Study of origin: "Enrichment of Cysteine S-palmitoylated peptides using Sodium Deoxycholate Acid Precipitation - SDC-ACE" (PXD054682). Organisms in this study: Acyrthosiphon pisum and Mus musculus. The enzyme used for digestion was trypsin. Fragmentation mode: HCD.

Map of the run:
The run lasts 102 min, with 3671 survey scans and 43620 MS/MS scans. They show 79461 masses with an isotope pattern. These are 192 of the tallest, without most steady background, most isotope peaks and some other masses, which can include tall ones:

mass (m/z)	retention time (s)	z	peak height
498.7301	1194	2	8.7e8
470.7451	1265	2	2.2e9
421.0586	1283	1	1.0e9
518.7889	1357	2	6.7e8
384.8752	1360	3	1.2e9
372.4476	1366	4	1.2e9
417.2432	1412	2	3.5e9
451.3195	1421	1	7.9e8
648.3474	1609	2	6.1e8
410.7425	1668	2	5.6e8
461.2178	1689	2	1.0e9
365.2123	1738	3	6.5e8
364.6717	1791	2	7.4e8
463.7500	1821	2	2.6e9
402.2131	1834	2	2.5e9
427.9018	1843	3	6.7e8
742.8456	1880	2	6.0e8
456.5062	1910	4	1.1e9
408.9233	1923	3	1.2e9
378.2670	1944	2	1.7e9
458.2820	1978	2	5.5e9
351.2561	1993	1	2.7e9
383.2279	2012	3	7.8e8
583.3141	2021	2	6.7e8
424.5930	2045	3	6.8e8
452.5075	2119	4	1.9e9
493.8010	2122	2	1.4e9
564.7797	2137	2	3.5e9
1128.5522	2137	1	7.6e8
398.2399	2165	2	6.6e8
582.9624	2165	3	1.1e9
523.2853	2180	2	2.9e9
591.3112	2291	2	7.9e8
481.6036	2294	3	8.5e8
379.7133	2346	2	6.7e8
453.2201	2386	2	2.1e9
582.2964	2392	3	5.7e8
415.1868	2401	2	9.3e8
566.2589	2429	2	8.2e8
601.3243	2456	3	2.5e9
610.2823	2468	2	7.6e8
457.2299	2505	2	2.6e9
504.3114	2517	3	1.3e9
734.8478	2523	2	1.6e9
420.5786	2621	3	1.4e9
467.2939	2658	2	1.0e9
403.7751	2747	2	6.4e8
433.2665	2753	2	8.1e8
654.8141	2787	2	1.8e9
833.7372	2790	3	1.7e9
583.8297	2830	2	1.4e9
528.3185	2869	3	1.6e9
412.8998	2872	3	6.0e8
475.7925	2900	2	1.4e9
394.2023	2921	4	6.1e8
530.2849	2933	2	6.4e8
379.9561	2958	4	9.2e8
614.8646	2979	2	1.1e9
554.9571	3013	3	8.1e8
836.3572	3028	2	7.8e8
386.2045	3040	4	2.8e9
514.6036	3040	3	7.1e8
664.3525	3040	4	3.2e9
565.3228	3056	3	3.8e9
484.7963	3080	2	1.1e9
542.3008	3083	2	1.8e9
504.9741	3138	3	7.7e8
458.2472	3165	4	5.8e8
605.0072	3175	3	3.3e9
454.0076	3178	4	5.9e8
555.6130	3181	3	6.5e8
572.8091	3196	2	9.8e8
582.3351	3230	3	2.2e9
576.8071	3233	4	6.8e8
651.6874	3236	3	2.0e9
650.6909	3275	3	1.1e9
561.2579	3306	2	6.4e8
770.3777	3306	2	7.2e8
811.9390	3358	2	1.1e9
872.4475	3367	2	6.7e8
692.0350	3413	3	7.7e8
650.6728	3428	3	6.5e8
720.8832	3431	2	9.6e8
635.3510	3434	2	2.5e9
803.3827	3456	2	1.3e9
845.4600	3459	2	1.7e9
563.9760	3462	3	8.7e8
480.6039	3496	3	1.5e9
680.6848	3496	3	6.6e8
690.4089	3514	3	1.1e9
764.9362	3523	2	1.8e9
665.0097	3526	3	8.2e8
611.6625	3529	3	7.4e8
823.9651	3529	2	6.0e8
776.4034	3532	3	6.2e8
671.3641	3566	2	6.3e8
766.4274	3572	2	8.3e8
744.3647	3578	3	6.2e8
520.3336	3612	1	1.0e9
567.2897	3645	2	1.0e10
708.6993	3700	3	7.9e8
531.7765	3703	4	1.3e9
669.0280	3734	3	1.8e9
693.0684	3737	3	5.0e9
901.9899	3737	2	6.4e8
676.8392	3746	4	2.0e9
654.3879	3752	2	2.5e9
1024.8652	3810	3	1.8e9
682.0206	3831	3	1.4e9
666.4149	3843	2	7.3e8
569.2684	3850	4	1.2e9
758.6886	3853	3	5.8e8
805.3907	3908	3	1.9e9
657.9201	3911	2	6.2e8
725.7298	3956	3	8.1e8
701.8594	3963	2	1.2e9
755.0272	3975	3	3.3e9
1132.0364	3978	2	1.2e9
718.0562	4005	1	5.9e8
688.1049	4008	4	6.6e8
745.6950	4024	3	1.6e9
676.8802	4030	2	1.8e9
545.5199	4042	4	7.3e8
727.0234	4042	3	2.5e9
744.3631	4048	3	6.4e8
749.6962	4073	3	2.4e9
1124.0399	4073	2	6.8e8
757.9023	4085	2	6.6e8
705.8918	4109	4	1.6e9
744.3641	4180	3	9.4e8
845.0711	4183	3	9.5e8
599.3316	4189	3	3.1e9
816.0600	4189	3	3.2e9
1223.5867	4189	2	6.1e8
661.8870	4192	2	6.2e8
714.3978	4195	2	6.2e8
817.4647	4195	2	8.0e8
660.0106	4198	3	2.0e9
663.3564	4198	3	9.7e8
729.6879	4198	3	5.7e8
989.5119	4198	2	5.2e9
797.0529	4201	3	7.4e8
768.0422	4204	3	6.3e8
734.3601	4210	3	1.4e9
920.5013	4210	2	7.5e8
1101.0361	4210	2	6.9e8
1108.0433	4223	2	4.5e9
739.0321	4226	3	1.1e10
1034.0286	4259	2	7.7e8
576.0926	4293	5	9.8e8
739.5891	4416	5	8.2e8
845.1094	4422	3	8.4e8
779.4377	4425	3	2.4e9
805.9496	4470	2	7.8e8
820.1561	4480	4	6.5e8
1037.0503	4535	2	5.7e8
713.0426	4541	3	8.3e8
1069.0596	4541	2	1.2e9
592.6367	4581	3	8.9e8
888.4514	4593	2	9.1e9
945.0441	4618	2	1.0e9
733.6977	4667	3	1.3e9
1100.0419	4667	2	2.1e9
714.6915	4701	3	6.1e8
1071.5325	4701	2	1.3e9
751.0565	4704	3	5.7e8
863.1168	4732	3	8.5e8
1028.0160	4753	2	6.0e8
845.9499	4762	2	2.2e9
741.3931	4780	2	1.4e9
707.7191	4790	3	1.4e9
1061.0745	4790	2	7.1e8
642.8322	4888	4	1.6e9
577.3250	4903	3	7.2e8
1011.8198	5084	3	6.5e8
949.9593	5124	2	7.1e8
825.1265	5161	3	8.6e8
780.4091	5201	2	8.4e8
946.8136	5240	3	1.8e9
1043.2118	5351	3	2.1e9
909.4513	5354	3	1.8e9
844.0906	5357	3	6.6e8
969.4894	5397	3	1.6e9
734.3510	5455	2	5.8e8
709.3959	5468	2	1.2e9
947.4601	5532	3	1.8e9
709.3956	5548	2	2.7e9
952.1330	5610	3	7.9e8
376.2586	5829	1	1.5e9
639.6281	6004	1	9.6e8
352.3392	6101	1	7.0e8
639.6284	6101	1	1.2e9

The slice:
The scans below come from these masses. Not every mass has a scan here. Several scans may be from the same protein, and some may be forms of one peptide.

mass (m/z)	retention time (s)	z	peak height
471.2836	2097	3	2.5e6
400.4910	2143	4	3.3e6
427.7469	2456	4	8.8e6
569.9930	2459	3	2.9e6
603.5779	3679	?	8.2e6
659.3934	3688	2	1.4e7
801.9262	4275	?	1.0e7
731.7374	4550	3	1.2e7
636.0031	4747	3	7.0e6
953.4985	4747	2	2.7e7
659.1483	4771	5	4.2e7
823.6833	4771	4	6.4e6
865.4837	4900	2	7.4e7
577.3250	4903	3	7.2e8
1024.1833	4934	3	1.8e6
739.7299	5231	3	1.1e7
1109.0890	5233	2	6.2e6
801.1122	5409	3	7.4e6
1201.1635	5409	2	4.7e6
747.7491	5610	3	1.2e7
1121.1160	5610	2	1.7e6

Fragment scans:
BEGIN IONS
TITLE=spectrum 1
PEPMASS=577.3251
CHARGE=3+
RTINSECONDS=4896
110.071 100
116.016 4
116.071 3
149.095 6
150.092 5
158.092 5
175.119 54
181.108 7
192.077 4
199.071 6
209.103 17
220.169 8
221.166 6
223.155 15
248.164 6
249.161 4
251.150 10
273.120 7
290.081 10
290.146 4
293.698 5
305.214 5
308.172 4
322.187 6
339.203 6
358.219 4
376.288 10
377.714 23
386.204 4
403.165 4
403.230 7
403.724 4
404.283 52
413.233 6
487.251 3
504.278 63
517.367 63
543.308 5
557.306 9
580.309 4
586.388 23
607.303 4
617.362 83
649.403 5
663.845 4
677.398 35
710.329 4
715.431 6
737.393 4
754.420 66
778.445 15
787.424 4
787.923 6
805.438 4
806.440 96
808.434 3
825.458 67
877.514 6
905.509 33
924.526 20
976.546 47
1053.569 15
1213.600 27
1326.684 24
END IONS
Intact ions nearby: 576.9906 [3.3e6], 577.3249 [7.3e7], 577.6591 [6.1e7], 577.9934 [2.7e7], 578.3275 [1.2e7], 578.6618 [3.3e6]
First choice: [TMTpro]-VIC[Carbamidomethyl]EVAHITLDR (very high, 99%)
Peak annotations:
mz,ion
110.071,immonium H
806.440,b4
617.362,y5
825.458,y7
754.420,y6
504.278,y4
517.367,b2
175.119,y1
404.283,b1
976.546,b6
677.398,b3
905.509,b5
1213.600,y10
1326.684,y11
377.714,y6²⁺
924.526,y8
209.103,AH internal
223.155,HI-CO internal
1053.569,y9
778.445,a4
251.150,HI internal
290.081,C[Carbamidomethyl]E internal
376.288,a1
557.306,b7²⁺
273.120,y2-NH3
181.108,AH-CO internal
403.230,y3
877.514,a5
413.233,y7²⁺
322.187,AHI internal
649.403,a3
158.092,y1-NH3
305.214,intact tag
403.165,IC[Carbamidomethyl]E internal
290.146,y2
737.393,y6-NH3
607.303,y10²⁺
386.204,y3-NH3
308.172,VAH internal
663.845,y11²⁺
808.434,y7-NH3
487.251,y4-NH3

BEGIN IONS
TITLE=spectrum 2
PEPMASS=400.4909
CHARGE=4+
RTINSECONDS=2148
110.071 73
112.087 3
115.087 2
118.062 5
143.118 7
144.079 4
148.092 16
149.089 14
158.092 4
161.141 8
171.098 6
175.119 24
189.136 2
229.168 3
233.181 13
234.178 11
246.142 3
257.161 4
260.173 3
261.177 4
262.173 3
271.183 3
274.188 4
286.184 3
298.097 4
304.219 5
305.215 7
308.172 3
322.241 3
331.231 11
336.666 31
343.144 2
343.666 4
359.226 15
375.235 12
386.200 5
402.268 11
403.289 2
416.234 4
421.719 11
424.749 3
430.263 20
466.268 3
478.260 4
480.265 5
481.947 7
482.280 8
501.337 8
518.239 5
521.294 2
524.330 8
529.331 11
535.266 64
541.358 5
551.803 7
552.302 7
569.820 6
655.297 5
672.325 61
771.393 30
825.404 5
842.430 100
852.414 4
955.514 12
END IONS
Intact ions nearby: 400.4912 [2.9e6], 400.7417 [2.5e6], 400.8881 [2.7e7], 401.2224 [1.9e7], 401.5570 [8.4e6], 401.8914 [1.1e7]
First choice: [TMTpro]-RPSGEQVPIRR (high, 90%)
Peak annotations:
mz,ion
175.119,y1
524.330,y4-NH3
305.215,intact tag
569.820,y10²⁺
541.358,y4
480.265,b6²⁺
416.234,b5²⁺
158.092,y1-NH3
112.087,immonium R-NH3
271.183,y4²⁺
521.294,y9²⁺

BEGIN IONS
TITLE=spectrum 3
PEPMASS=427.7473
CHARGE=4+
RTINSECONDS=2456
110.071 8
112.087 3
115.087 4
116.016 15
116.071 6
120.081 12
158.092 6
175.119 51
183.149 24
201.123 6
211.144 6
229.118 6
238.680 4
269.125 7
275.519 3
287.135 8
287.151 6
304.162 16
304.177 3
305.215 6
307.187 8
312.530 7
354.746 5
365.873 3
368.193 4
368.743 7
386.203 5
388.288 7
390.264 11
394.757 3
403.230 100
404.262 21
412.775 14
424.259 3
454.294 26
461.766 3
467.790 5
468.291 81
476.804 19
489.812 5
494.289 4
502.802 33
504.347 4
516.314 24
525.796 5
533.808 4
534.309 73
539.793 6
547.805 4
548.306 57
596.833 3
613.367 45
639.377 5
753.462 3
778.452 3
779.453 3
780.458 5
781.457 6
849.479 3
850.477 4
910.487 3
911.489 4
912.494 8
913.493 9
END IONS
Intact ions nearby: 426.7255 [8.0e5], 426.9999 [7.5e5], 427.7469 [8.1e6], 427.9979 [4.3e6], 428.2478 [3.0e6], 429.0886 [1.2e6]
First choice: FRK[TMTpro]AQC[Carbamidomethyl]PIVER (very high, 99%)
Peak annotations:
mz,ion
403.230,y3
468.291,b5²⁺
548.306,b6²⁺
175.119,y1
613.367,y5
183.149,PI-CO internal
516.314,y4
404.262,b4²⁺
304.162,y2
120.081,immonium F
287.135,y2-NH3
307.187,y5²⁺
312.530,b5³⁺
368.743,b3²⁺
201.123,VE-CO internal
229.118,VE internal
287.151,b2-NH3
539.793,b6-NH3²⁺
305.215,intact tag
158.092,y1-NH3
211.144,PI internal
386.203,y3-NH3
504.347,K[TMTpro]A internal
365.873,b6³⁺
112.087,immonium R-NH3
596.833,b7²⁺
304.177,b2

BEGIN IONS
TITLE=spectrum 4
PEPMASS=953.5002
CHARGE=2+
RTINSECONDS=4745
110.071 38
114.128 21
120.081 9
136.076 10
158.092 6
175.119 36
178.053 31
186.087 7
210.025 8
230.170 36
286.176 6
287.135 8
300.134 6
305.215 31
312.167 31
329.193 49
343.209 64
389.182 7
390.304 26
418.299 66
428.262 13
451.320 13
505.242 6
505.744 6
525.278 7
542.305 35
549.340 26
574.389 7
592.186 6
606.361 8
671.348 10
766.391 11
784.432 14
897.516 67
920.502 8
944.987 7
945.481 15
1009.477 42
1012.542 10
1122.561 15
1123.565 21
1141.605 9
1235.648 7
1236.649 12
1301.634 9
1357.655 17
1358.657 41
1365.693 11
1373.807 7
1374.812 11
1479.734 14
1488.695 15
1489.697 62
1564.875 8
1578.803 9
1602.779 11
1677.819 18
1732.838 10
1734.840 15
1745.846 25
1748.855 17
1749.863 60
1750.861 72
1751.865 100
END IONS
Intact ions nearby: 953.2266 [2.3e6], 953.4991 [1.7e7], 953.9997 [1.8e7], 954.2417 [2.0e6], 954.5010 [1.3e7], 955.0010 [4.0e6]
First choice: [TMTpro]-LMGC[Carbamidomethyl]QDILENVPGR (very high, 99%)
Peak annotations:
mz,ion
897.516,y8
418.299,b1
329.193,y3
1009.477,b6
175.119,y1
542.305,y5
305.215,intact tag
312.167,y3-NH3
549.340,b2
390.304,a1
1123.565,y10-NH3
1357.655,y12
1122.561,b7
945.481,precursor-NH3²⁺+i
1488.695,y13
784.432,y7
428.262,y4
766.391,b4
671.348,y6
1012.542,y9
606.361,b3
525.278,y5-NH3
1235.648,b8
944.987,precursor-NH3²⁺
158.092,y1-NH3

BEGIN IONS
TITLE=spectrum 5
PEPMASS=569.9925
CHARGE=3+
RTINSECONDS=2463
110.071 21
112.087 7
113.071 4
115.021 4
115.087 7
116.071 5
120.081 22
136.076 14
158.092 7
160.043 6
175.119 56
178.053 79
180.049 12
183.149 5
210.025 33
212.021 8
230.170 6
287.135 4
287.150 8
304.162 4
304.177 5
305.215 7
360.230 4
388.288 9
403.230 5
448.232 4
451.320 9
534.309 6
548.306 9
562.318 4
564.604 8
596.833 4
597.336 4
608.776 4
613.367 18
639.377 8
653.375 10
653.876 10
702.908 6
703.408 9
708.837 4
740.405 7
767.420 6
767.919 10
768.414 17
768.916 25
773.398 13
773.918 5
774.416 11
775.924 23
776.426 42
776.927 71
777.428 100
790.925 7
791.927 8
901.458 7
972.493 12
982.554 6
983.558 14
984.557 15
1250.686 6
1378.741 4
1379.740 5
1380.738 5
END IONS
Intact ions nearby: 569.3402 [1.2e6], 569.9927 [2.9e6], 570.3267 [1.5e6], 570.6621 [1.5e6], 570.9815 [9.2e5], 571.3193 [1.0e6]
Same neutral mass as scan 3, in a different charge state and at about the same time. Shared peaks include that scan's b2, b6²⁺, b7²⁺, y1, y2, y3 and y5.
First choice: FRK[TMTpro]AQC[Carbamidomethyl]PIVER (very high, 99%)
Peak annotations:
mz,ion
175.119,y1
120.081,immonium F
613.367,y5
773.398,y6
972.493,y8
653.876,b8²⁺+i
653.375,b8²⁺
548.306,b6²⁺
703.408,b9²⁺+i
287.150,b2-NH3
305.215,intact tag
158.092,y1-NH3
901.458,y7
112.087,immonium R-NH3
702.908,b9²⁺
403.230,y3
304.177,b2
287.135,y2-NH3
360.230,b3-NH3²⁺
597.336,b7²⁺+i
596.833,b7²⁺
304.162,y2

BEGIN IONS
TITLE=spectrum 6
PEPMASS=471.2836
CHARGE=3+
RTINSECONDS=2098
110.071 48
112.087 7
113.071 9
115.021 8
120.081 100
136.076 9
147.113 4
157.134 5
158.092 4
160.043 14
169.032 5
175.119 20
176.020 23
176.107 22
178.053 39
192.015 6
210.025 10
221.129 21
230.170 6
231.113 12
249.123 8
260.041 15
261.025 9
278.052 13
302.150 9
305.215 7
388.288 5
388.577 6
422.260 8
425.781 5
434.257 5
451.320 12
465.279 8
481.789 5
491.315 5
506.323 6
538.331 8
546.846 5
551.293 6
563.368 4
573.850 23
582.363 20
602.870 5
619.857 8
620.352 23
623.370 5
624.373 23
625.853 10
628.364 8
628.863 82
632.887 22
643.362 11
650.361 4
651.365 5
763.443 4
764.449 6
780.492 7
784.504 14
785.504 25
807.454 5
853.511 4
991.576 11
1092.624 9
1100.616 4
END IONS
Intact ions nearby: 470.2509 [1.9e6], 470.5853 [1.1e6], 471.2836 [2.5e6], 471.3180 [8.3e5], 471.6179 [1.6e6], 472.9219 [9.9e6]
First choice: FTAIERK[TMTpro]SR (very high, 99%)
Peak annotations:
mz,ion
120.081,immonium F
624.373,y8-NH3²⁺
573.850,y7-NH3²⁺
632.887,y8²⁺
221.129,a2
582.363,y7²⁺
175.119,y1
231.113,b2-H2O
302.150,b3-H2O
538.331,y6-NH3²⁺
249.123,b2
465.279,precursor-H2O³⁺
422.260,y8³⁺
112.087,immonium R-NH3
305.215,intact tag
388.577,y7³⁺
546.846,y6²⁺
481.789,y5-NH3²⁺
425.781,y4²⁺
158.092,y1-NH3

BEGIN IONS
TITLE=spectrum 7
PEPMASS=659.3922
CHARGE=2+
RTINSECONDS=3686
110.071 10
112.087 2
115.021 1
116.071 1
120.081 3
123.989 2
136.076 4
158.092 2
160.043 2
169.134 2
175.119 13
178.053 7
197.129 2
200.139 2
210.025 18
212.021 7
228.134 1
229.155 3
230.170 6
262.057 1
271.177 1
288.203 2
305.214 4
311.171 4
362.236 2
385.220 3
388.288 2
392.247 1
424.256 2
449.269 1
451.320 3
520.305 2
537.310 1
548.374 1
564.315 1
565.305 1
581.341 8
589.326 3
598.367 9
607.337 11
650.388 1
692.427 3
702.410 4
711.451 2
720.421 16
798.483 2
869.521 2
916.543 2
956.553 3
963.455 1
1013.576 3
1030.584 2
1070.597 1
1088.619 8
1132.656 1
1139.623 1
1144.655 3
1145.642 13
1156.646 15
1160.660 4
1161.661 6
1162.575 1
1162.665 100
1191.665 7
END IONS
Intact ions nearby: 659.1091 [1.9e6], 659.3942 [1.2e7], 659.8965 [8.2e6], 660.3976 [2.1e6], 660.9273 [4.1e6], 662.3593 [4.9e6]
First choice: [TMTpro]-GSASIPVNLR (very high, 99%)
Peak annotations:
mz,ion
720.421,b5
175.119,y1
607.337,b4
598.367,y5
581.341,y5-NH3
311.171,PVN internal
702.410,b5-H2O
305.214,intact tag
692.427,a5
589.326,b4-H2O
956.553,y9
385.220,y3-NH3
869.521,y8
798.483,y7
520.305,b3
1030.584,b8
424.256,IPVN internal
916.543,b7
711.451,y6
158.092,y1-NH3
288.203,y2
362.236,b1
112.087,immonium R-NH3
650.388,precursor-H2O²⁺
271.177,y2-NH3
449.269,b2

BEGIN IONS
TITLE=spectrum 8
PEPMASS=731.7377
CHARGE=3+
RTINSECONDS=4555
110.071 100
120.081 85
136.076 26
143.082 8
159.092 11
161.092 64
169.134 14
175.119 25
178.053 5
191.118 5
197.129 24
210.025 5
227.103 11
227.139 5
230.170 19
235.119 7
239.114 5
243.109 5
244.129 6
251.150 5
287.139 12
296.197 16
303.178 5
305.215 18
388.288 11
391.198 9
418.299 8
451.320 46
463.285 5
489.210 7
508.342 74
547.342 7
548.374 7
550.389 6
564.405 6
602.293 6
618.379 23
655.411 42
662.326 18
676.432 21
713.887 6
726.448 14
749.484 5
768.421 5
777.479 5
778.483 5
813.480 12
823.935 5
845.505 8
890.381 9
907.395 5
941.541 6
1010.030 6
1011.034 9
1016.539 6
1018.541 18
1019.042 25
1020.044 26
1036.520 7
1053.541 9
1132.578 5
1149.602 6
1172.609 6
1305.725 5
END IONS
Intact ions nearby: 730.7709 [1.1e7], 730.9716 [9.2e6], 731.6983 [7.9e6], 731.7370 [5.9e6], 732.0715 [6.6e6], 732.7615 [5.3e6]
First choice: [TMTpro]-IEAINQAIANEYEVRR (high, 90%)
Peak annotations:
mz,ion
136.076,immonium Y
175.119,y1
618.379,b3
305.215,intact tag
845.505,b5
418.299,b1
1036.520,y8
547.342,b2
1149.602,y9
1132.578,y9-NH3
823.935,y14²⁺

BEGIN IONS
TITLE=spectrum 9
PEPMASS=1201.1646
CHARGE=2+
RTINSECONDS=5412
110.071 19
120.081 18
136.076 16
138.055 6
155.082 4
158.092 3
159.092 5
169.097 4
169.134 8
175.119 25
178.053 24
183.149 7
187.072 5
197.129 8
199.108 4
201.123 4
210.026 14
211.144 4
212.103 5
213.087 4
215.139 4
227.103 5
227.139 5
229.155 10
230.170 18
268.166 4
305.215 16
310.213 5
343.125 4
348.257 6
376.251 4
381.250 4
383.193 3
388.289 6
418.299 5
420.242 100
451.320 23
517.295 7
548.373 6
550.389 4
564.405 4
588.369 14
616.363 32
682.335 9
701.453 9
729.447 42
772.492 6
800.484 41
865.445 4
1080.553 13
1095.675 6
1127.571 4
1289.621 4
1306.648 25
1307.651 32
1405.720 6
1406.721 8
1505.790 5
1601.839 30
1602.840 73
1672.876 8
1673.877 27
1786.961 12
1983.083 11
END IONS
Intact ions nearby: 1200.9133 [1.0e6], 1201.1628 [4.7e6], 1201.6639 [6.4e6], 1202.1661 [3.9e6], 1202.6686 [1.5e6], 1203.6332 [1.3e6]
First choice: [TMTpro]-DPVLAPVVPEGVLEYC[Carbamidomethyl]LAR (very high, 99%)
Peak annotations:
mz,ion
420.242,b1
729.447,b4
800.484,b5
616.363,b3
1307.651,y11+i
1601.839,y14
175.119,y1
1306.648,y11
136.076,immonium Y
305.215,intact tag
588.369,a3
1080.553,y9
682.335,y5
701.453,a4
1672.876,y15
1406.721,y12+i
197.129,PV internal
169.134,PV-CO internal
517.295,b2
1095.675,b8
772.492,a5
1405.720,y12
227.103,PE internal
187.072,EG internal
310.213,PVL internal
381.250,PVLA internal
1289.621,y11-NH3
169.097,AP internal
199.108,PE-CO internal
268.166,APV internal
383.193,VPEG internal
158.092,y1-NH3

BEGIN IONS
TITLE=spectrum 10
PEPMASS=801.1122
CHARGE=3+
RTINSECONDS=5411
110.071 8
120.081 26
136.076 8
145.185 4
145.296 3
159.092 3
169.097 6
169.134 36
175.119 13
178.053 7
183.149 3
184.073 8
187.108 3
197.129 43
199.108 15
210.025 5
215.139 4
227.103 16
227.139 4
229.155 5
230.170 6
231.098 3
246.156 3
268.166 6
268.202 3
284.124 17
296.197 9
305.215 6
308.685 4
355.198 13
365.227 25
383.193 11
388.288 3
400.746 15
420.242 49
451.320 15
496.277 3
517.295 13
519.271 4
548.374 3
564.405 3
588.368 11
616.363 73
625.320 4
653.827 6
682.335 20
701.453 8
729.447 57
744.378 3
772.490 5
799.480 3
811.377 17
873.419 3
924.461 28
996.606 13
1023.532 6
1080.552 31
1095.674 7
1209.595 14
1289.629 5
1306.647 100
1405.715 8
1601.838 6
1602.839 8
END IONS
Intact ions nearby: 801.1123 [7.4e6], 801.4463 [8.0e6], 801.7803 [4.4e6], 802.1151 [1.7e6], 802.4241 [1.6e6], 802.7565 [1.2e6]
Same neutral mass as scan 9, in a different charge state and at about the same time. Shared peaks include scan 9's b4, b8, y1, y5, y9, y11, y12 and y14.
First choice: [TMTpro]-DPVLAPVVPEGVLEYC[Carbamidomethyl]LAR (very high, 99%)
Peak annotations:
mz,ion
1306.647,y11
616.363,b3
729.447,b4
420.242,b1
197.129,PV internal
169.134,PV-CO internal
1080.552,y9
924.461,y7
682.335,y5
811.377,y6
284.124,PEG internal
227.103,PE internal
199.108,PE-CO internal
1209.595,y10
175.119,y1
996.606,b7
517.295,b2
588.368,a3
383.193,VPEG internal
296.197,PVV internal
136.076,immonium Y
1602.839,y14+i
701.453,a4
1405.715,y12
1095.674,b8
653.827,y11²⁺
1601.838,y14
305.215,intact tag
1023.532,y8
169.097,AP internal
268.166,APV internal
1289.629,y11-NH3
519.271,y4
625.320,PEGVLE internal
496.277,PEGVL internal
246.156,y2
744.378,y13-NH3²⁺

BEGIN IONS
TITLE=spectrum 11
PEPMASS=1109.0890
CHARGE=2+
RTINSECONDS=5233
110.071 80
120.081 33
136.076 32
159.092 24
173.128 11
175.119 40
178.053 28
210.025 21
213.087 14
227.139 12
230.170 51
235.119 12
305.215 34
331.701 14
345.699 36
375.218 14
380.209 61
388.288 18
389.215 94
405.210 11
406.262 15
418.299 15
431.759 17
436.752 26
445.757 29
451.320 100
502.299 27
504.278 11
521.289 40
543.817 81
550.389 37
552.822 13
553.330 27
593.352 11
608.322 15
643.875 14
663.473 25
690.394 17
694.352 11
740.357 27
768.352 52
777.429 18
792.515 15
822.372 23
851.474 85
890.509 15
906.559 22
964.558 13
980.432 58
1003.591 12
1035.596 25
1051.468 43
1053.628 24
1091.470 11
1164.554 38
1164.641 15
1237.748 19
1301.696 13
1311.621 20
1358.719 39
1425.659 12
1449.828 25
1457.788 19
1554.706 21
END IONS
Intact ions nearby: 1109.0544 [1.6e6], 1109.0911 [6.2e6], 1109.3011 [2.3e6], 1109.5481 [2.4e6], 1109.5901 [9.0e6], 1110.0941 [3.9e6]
First choice: [TMTpro]-TDSC[Carbamidomethyl]PDALFNELVK[TMTpro] (very high, 99%)
Peak annotations:
mz,ion
451.320,y1
980.432,b6
768.352,b4
1051.468,b7
521.289,b2
1164.554,b8
550.389,y2
305.215,intact tag
120.081,immonium F
740.357,a4
1449.828,y10
663.473,y3
1053.628,y6
906.559,y5
1554.706,b11
1311.621,b9
1237.748,y8
792.515,y4
608.322,b3
406.262,b1
1425.659,b10

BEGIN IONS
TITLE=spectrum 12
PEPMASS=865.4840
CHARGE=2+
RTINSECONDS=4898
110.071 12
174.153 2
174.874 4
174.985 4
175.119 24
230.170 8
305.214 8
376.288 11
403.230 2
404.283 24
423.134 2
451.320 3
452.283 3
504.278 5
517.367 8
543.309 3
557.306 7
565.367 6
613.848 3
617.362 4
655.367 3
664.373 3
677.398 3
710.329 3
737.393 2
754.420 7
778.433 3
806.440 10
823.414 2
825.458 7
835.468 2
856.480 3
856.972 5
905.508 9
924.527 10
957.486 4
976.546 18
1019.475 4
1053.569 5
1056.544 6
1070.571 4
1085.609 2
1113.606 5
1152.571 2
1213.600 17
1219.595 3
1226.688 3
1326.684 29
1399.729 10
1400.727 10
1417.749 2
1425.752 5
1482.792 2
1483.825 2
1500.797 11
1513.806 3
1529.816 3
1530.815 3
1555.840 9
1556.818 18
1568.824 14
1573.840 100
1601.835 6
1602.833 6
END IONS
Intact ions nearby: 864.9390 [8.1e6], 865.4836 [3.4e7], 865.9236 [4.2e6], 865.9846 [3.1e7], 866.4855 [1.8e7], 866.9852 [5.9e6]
The same neutral mass as scan 1, at another charge and at about the same time. Recurring here: scan 1's y4, y5, y6, y7, y8, y9, y10 and y11.
First choice: [TMTpro]-VIC[Carbamidomethyl]EVAHITLDR (very high, 99%)
Peak annotations:
mz,ion
1326.684,y11
404.283,b1
175.119,y1
976.546,b6
1213.600,y10
110.071,immonium H
376.288,a1
924.527,y8
806.440,b4
1555.840,b11
905.508,b5
305.214,intact tag
517.367,b2
825.458,y7
557.306,b7²⁺
754.420,y6
1113.606,b7
504.278,y4
1053.569,y9
856.972,precursor-NH3²⁺
617.362,y5
778.433,b11²⁺
856.480,precursor-H2O²⁺
655.367,b9-H2O²⁺
677.398,b3
613.848,b8²⁺
664.373,b9²⁺
1226.688,b8
737.393,y6-NH3
1085.609,a7
403.230,y3

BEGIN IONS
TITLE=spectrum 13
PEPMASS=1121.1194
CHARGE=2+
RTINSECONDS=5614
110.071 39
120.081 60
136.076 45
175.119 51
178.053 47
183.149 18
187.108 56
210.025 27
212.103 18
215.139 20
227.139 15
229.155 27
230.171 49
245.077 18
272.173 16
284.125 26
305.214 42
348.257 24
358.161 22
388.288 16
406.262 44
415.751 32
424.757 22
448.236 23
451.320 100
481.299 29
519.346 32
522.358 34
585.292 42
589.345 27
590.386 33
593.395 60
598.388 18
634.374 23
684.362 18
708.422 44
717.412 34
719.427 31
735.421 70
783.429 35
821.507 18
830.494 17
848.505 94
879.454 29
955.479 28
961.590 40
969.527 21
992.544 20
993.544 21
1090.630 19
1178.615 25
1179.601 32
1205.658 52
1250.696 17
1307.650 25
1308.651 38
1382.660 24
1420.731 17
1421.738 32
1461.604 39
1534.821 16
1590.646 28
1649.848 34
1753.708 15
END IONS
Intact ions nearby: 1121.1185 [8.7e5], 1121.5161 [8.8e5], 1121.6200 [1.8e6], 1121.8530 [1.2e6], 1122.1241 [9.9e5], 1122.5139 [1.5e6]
First choice: [TMTpro]-TIAEC[Carbamidomethyl]LADELIN[Deamidated]AAK[TMTpro] (very high, 99%)
Peak annotations:
mz,ion
451.320,y1
593.395,y3
406.262,b1
708.422,y4
305.214,intact tag
1308.651,b9+i
522.358,y2
590.386,b3
519.346,b2
719.427,b4
879.454,b5
1178.615,b8
1307.650,b9
358.161,DEL internal
993.544,b6+i
992.544,b6
821.507,y5
1420.731,b10

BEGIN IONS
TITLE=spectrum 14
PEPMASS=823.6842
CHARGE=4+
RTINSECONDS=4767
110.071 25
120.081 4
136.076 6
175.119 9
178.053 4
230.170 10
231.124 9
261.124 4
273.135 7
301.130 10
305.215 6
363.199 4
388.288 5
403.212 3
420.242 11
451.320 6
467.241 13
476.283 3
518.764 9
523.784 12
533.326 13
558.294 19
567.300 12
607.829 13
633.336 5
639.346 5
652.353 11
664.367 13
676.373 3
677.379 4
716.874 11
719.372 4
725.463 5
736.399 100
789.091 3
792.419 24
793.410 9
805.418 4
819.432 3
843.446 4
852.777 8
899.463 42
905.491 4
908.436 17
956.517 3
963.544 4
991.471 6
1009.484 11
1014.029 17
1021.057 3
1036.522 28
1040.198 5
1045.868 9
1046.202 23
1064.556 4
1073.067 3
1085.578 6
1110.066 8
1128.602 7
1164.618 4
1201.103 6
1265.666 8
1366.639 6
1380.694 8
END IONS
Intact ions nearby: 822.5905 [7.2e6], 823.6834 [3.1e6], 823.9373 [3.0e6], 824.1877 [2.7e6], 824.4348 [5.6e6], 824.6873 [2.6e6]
First choice: DIMEDTIEDK[TMTpro]LDTK[TMTpro]HYPYISTR (high, 90%)
Peak annotations:
mz,ion
736.399,y6
899.463,y7
1036.522,y8
110.071,immonium H
518.764,y8²⁺
175.119,y1
852.777,b16³⁺
1128.602,b14²⁺
136.076,immonium Y
305.215,intact tag
639.346,y5
363.199,y3
677.379,EDK[TMTpro] internal
719.372,y6-NH3
476.283,y4
819.432,precursor-NH3⁴⁺

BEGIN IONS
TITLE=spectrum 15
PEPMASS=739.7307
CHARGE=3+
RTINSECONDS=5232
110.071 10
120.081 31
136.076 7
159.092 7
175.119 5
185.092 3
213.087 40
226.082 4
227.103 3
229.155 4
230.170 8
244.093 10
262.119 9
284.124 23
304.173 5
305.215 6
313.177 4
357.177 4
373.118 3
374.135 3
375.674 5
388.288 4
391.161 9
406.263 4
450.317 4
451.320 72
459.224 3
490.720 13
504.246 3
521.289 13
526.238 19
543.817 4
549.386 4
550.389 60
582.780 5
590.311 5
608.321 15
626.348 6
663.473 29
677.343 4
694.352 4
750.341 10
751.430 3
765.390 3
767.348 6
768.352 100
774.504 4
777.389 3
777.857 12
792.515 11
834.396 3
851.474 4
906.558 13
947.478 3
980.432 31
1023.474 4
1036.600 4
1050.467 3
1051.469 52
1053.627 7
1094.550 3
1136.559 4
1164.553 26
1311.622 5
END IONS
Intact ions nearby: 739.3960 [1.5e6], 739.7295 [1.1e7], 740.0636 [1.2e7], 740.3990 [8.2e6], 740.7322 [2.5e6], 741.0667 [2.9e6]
The same neutral mass as scan 11, at another charge and at about the same time. Recurring here: scan 11's b8, b9, y1, y2, y3, y4, y5 and y6.
First choice: [TMTpro]-TDSC[Carbamidomethyl]PDALFNELVK[TMTpro] (very high, 99%)
Peak annotations:
mz,ion
768.352,b4
451.320,y1
550.389,y2
1051.469,b7
213.087,PD internal
980.432,b6
120.081,immonium F
663.473,y3
1164.553,b8
284.124,PDA internal
608.321,b3
906.558,y5
521.289,b2
792.515,y4
244.093,NE internal
750.341,b4-H2O
262.119,FN internal
391.161,FNE internal
1053.627,y6
305.215,intact tag
1311.622,b9
590.311,b3-H2O
1023.474,a7
357.177,NEL internal
1036.600,y6-NH3
226.082,NE-H2O internal
774.504,y4-H2O
1136.559,a8
406.263,b1
185.092,PD-CO internal
504.246,LFNE internal
373.118,C[Carbamidomethyl]PD internal

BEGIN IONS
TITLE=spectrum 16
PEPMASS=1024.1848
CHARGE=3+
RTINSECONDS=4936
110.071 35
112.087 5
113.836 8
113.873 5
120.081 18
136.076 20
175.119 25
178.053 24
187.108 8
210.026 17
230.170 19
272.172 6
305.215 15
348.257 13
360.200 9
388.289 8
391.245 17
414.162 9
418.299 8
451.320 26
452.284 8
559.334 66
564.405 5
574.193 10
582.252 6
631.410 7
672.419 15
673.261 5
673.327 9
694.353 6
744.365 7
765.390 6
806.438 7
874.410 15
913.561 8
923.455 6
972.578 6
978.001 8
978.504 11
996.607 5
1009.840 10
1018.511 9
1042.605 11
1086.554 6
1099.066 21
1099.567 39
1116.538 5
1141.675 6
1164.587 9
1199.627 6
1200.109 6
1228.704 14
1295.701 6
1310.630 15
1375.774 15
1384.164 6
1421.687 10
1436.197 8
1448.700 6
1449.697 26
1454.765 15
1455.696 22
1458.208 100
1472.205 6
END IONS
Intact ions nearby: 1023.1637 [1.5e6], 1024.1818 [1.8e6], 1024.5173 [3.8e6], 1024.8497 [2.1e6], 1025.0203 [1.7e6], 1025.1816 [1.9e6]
First choice: [TMTpro]-FC[Carbamidomethyl]FDIETNERPGTITLQAPSEANR (high, 90%)
Peak annotations:
mz,ion
1099.567,y20²⁺+i
175.119,y1
1099.066,y20²⁺
120.081,immonium F
305.215,intact tag
874.410,b4
1454.765,y14
978.504,y18²⁺+i
673.327,y6
360.200,y3
1018.511,precursor-NH3³⁺
452.284,b1
978.001,y18²⁺
744.365,y7
1448.700,b23²⁺
1086.554,y10
1116.538,b6
112.087,immonium R-NH3

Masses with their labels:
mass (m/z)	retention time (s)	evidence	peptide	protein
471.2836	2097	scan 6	FTAIERK[TMTpro]SR	Enpep
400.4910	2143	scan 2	[TMTpro]-RPSGEQVPIRR	Enpep
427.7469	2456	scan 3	FRK[TMTpro]AQC[Carbamidomethyl]PIVER	Rps5
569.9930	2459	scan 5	FRK[TMTpro]AQC[Carbamidomethyl]PIVER	Rps5
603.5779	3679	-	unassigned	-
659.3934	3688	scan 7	[TMTpro]-GSASIPVNLR	Enpep
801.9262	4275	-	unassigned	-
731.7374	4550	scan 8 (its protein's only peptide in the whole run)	[TMTpro]-IEAINQAIANEYEVRR	Fam98a (rests on one peptide)
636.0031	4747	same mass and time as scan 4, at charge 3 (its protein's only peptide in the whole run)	[TMTpro]-LMGC[Carbamidomethyl]QDILENVPGR	Pkn2 (rests on one peptide)
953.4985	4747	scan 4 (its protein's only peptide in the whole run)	[TMTpro]-LMGC[Carbamidomethyl]QDILENVPGR	Pkn2 (rests on one peptide)
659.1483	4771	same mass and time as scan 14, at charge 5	DIMEDTIEDK[TMTpro]LDTK[TMTpro]HYPYISTR	Stxbp1
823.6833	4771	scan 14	DIMEDTIEDK[TMTpro]LDTK[TMTpro]HYPYISTR	Stxbp1
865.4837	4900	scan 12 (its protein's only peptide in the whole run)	[TMTpro]-VIC[Carbamidomethyl]EVAHITLDR	Sirpa (rests on one peptide)
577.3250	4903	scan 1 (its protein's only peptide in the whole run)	[TMTpro]-VIC[Carbamidomethyl]EVAHITLDR	Sirpa (rests on one peptide)
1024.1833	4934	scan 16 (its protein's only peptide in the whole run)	[TMTpro]-FC[Carbamidomethyl]FDIETNERPGTITLQAPSEANR	Ophn1 (rests on one peptide)
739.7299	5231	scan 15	[TMTpro]-TDSC[Carbamidomethyl]PDALFNELVK[TMTpro]	Stxbp1
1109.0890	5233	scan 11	[TMTpro]-TDSC[Carbamidomethyl]PDALFNELVK[TMTpro]	Stxbp1
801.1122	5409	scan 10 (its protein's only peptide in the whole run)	[TMTpro]-DPVLAPVVPEGVLEYC[Carbamidomethyl]LAR	Urb1 (rests on one peptide)
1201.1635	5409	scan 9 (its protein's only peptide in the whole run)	[TMTpro]-DPVLAPVVPEGVLEYC[Carbamidomethyl]LAR	Urb1 (rests on one peptide)
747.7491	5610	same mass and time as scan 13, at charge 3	[TMTpro]-TIAEC[Carbamidomethyl]LADELIN[Deamidated]AAK[TMTpro]	Rps5
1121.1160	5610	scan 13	[TMTpro]-TIAEC[Carbamidomethyl]LADELIN[Deamidated]AAK[TMTpro]	Rps5

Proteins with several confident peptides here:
- Scans 2, 6 and 7: 3 peptides of Glutamyl aminopeptidase (Enpep, P16406). These scans cover residues 141-151, 286-294 and 765-774 of its 945 residues.
- Scans 3, 5 and 13: 2 peptides of Small ribosomal subunit protein uS7 (Rps5, P97461). These scans cover residues 61-71 and 168-182 of its 204 residues.
- Scans 11, 14 and 15: 2 peptides of Syntaxin-binding protein 1 (Stxbp1, O08599). These scans cover residues 107-120 and 484-505 of its 594 residues.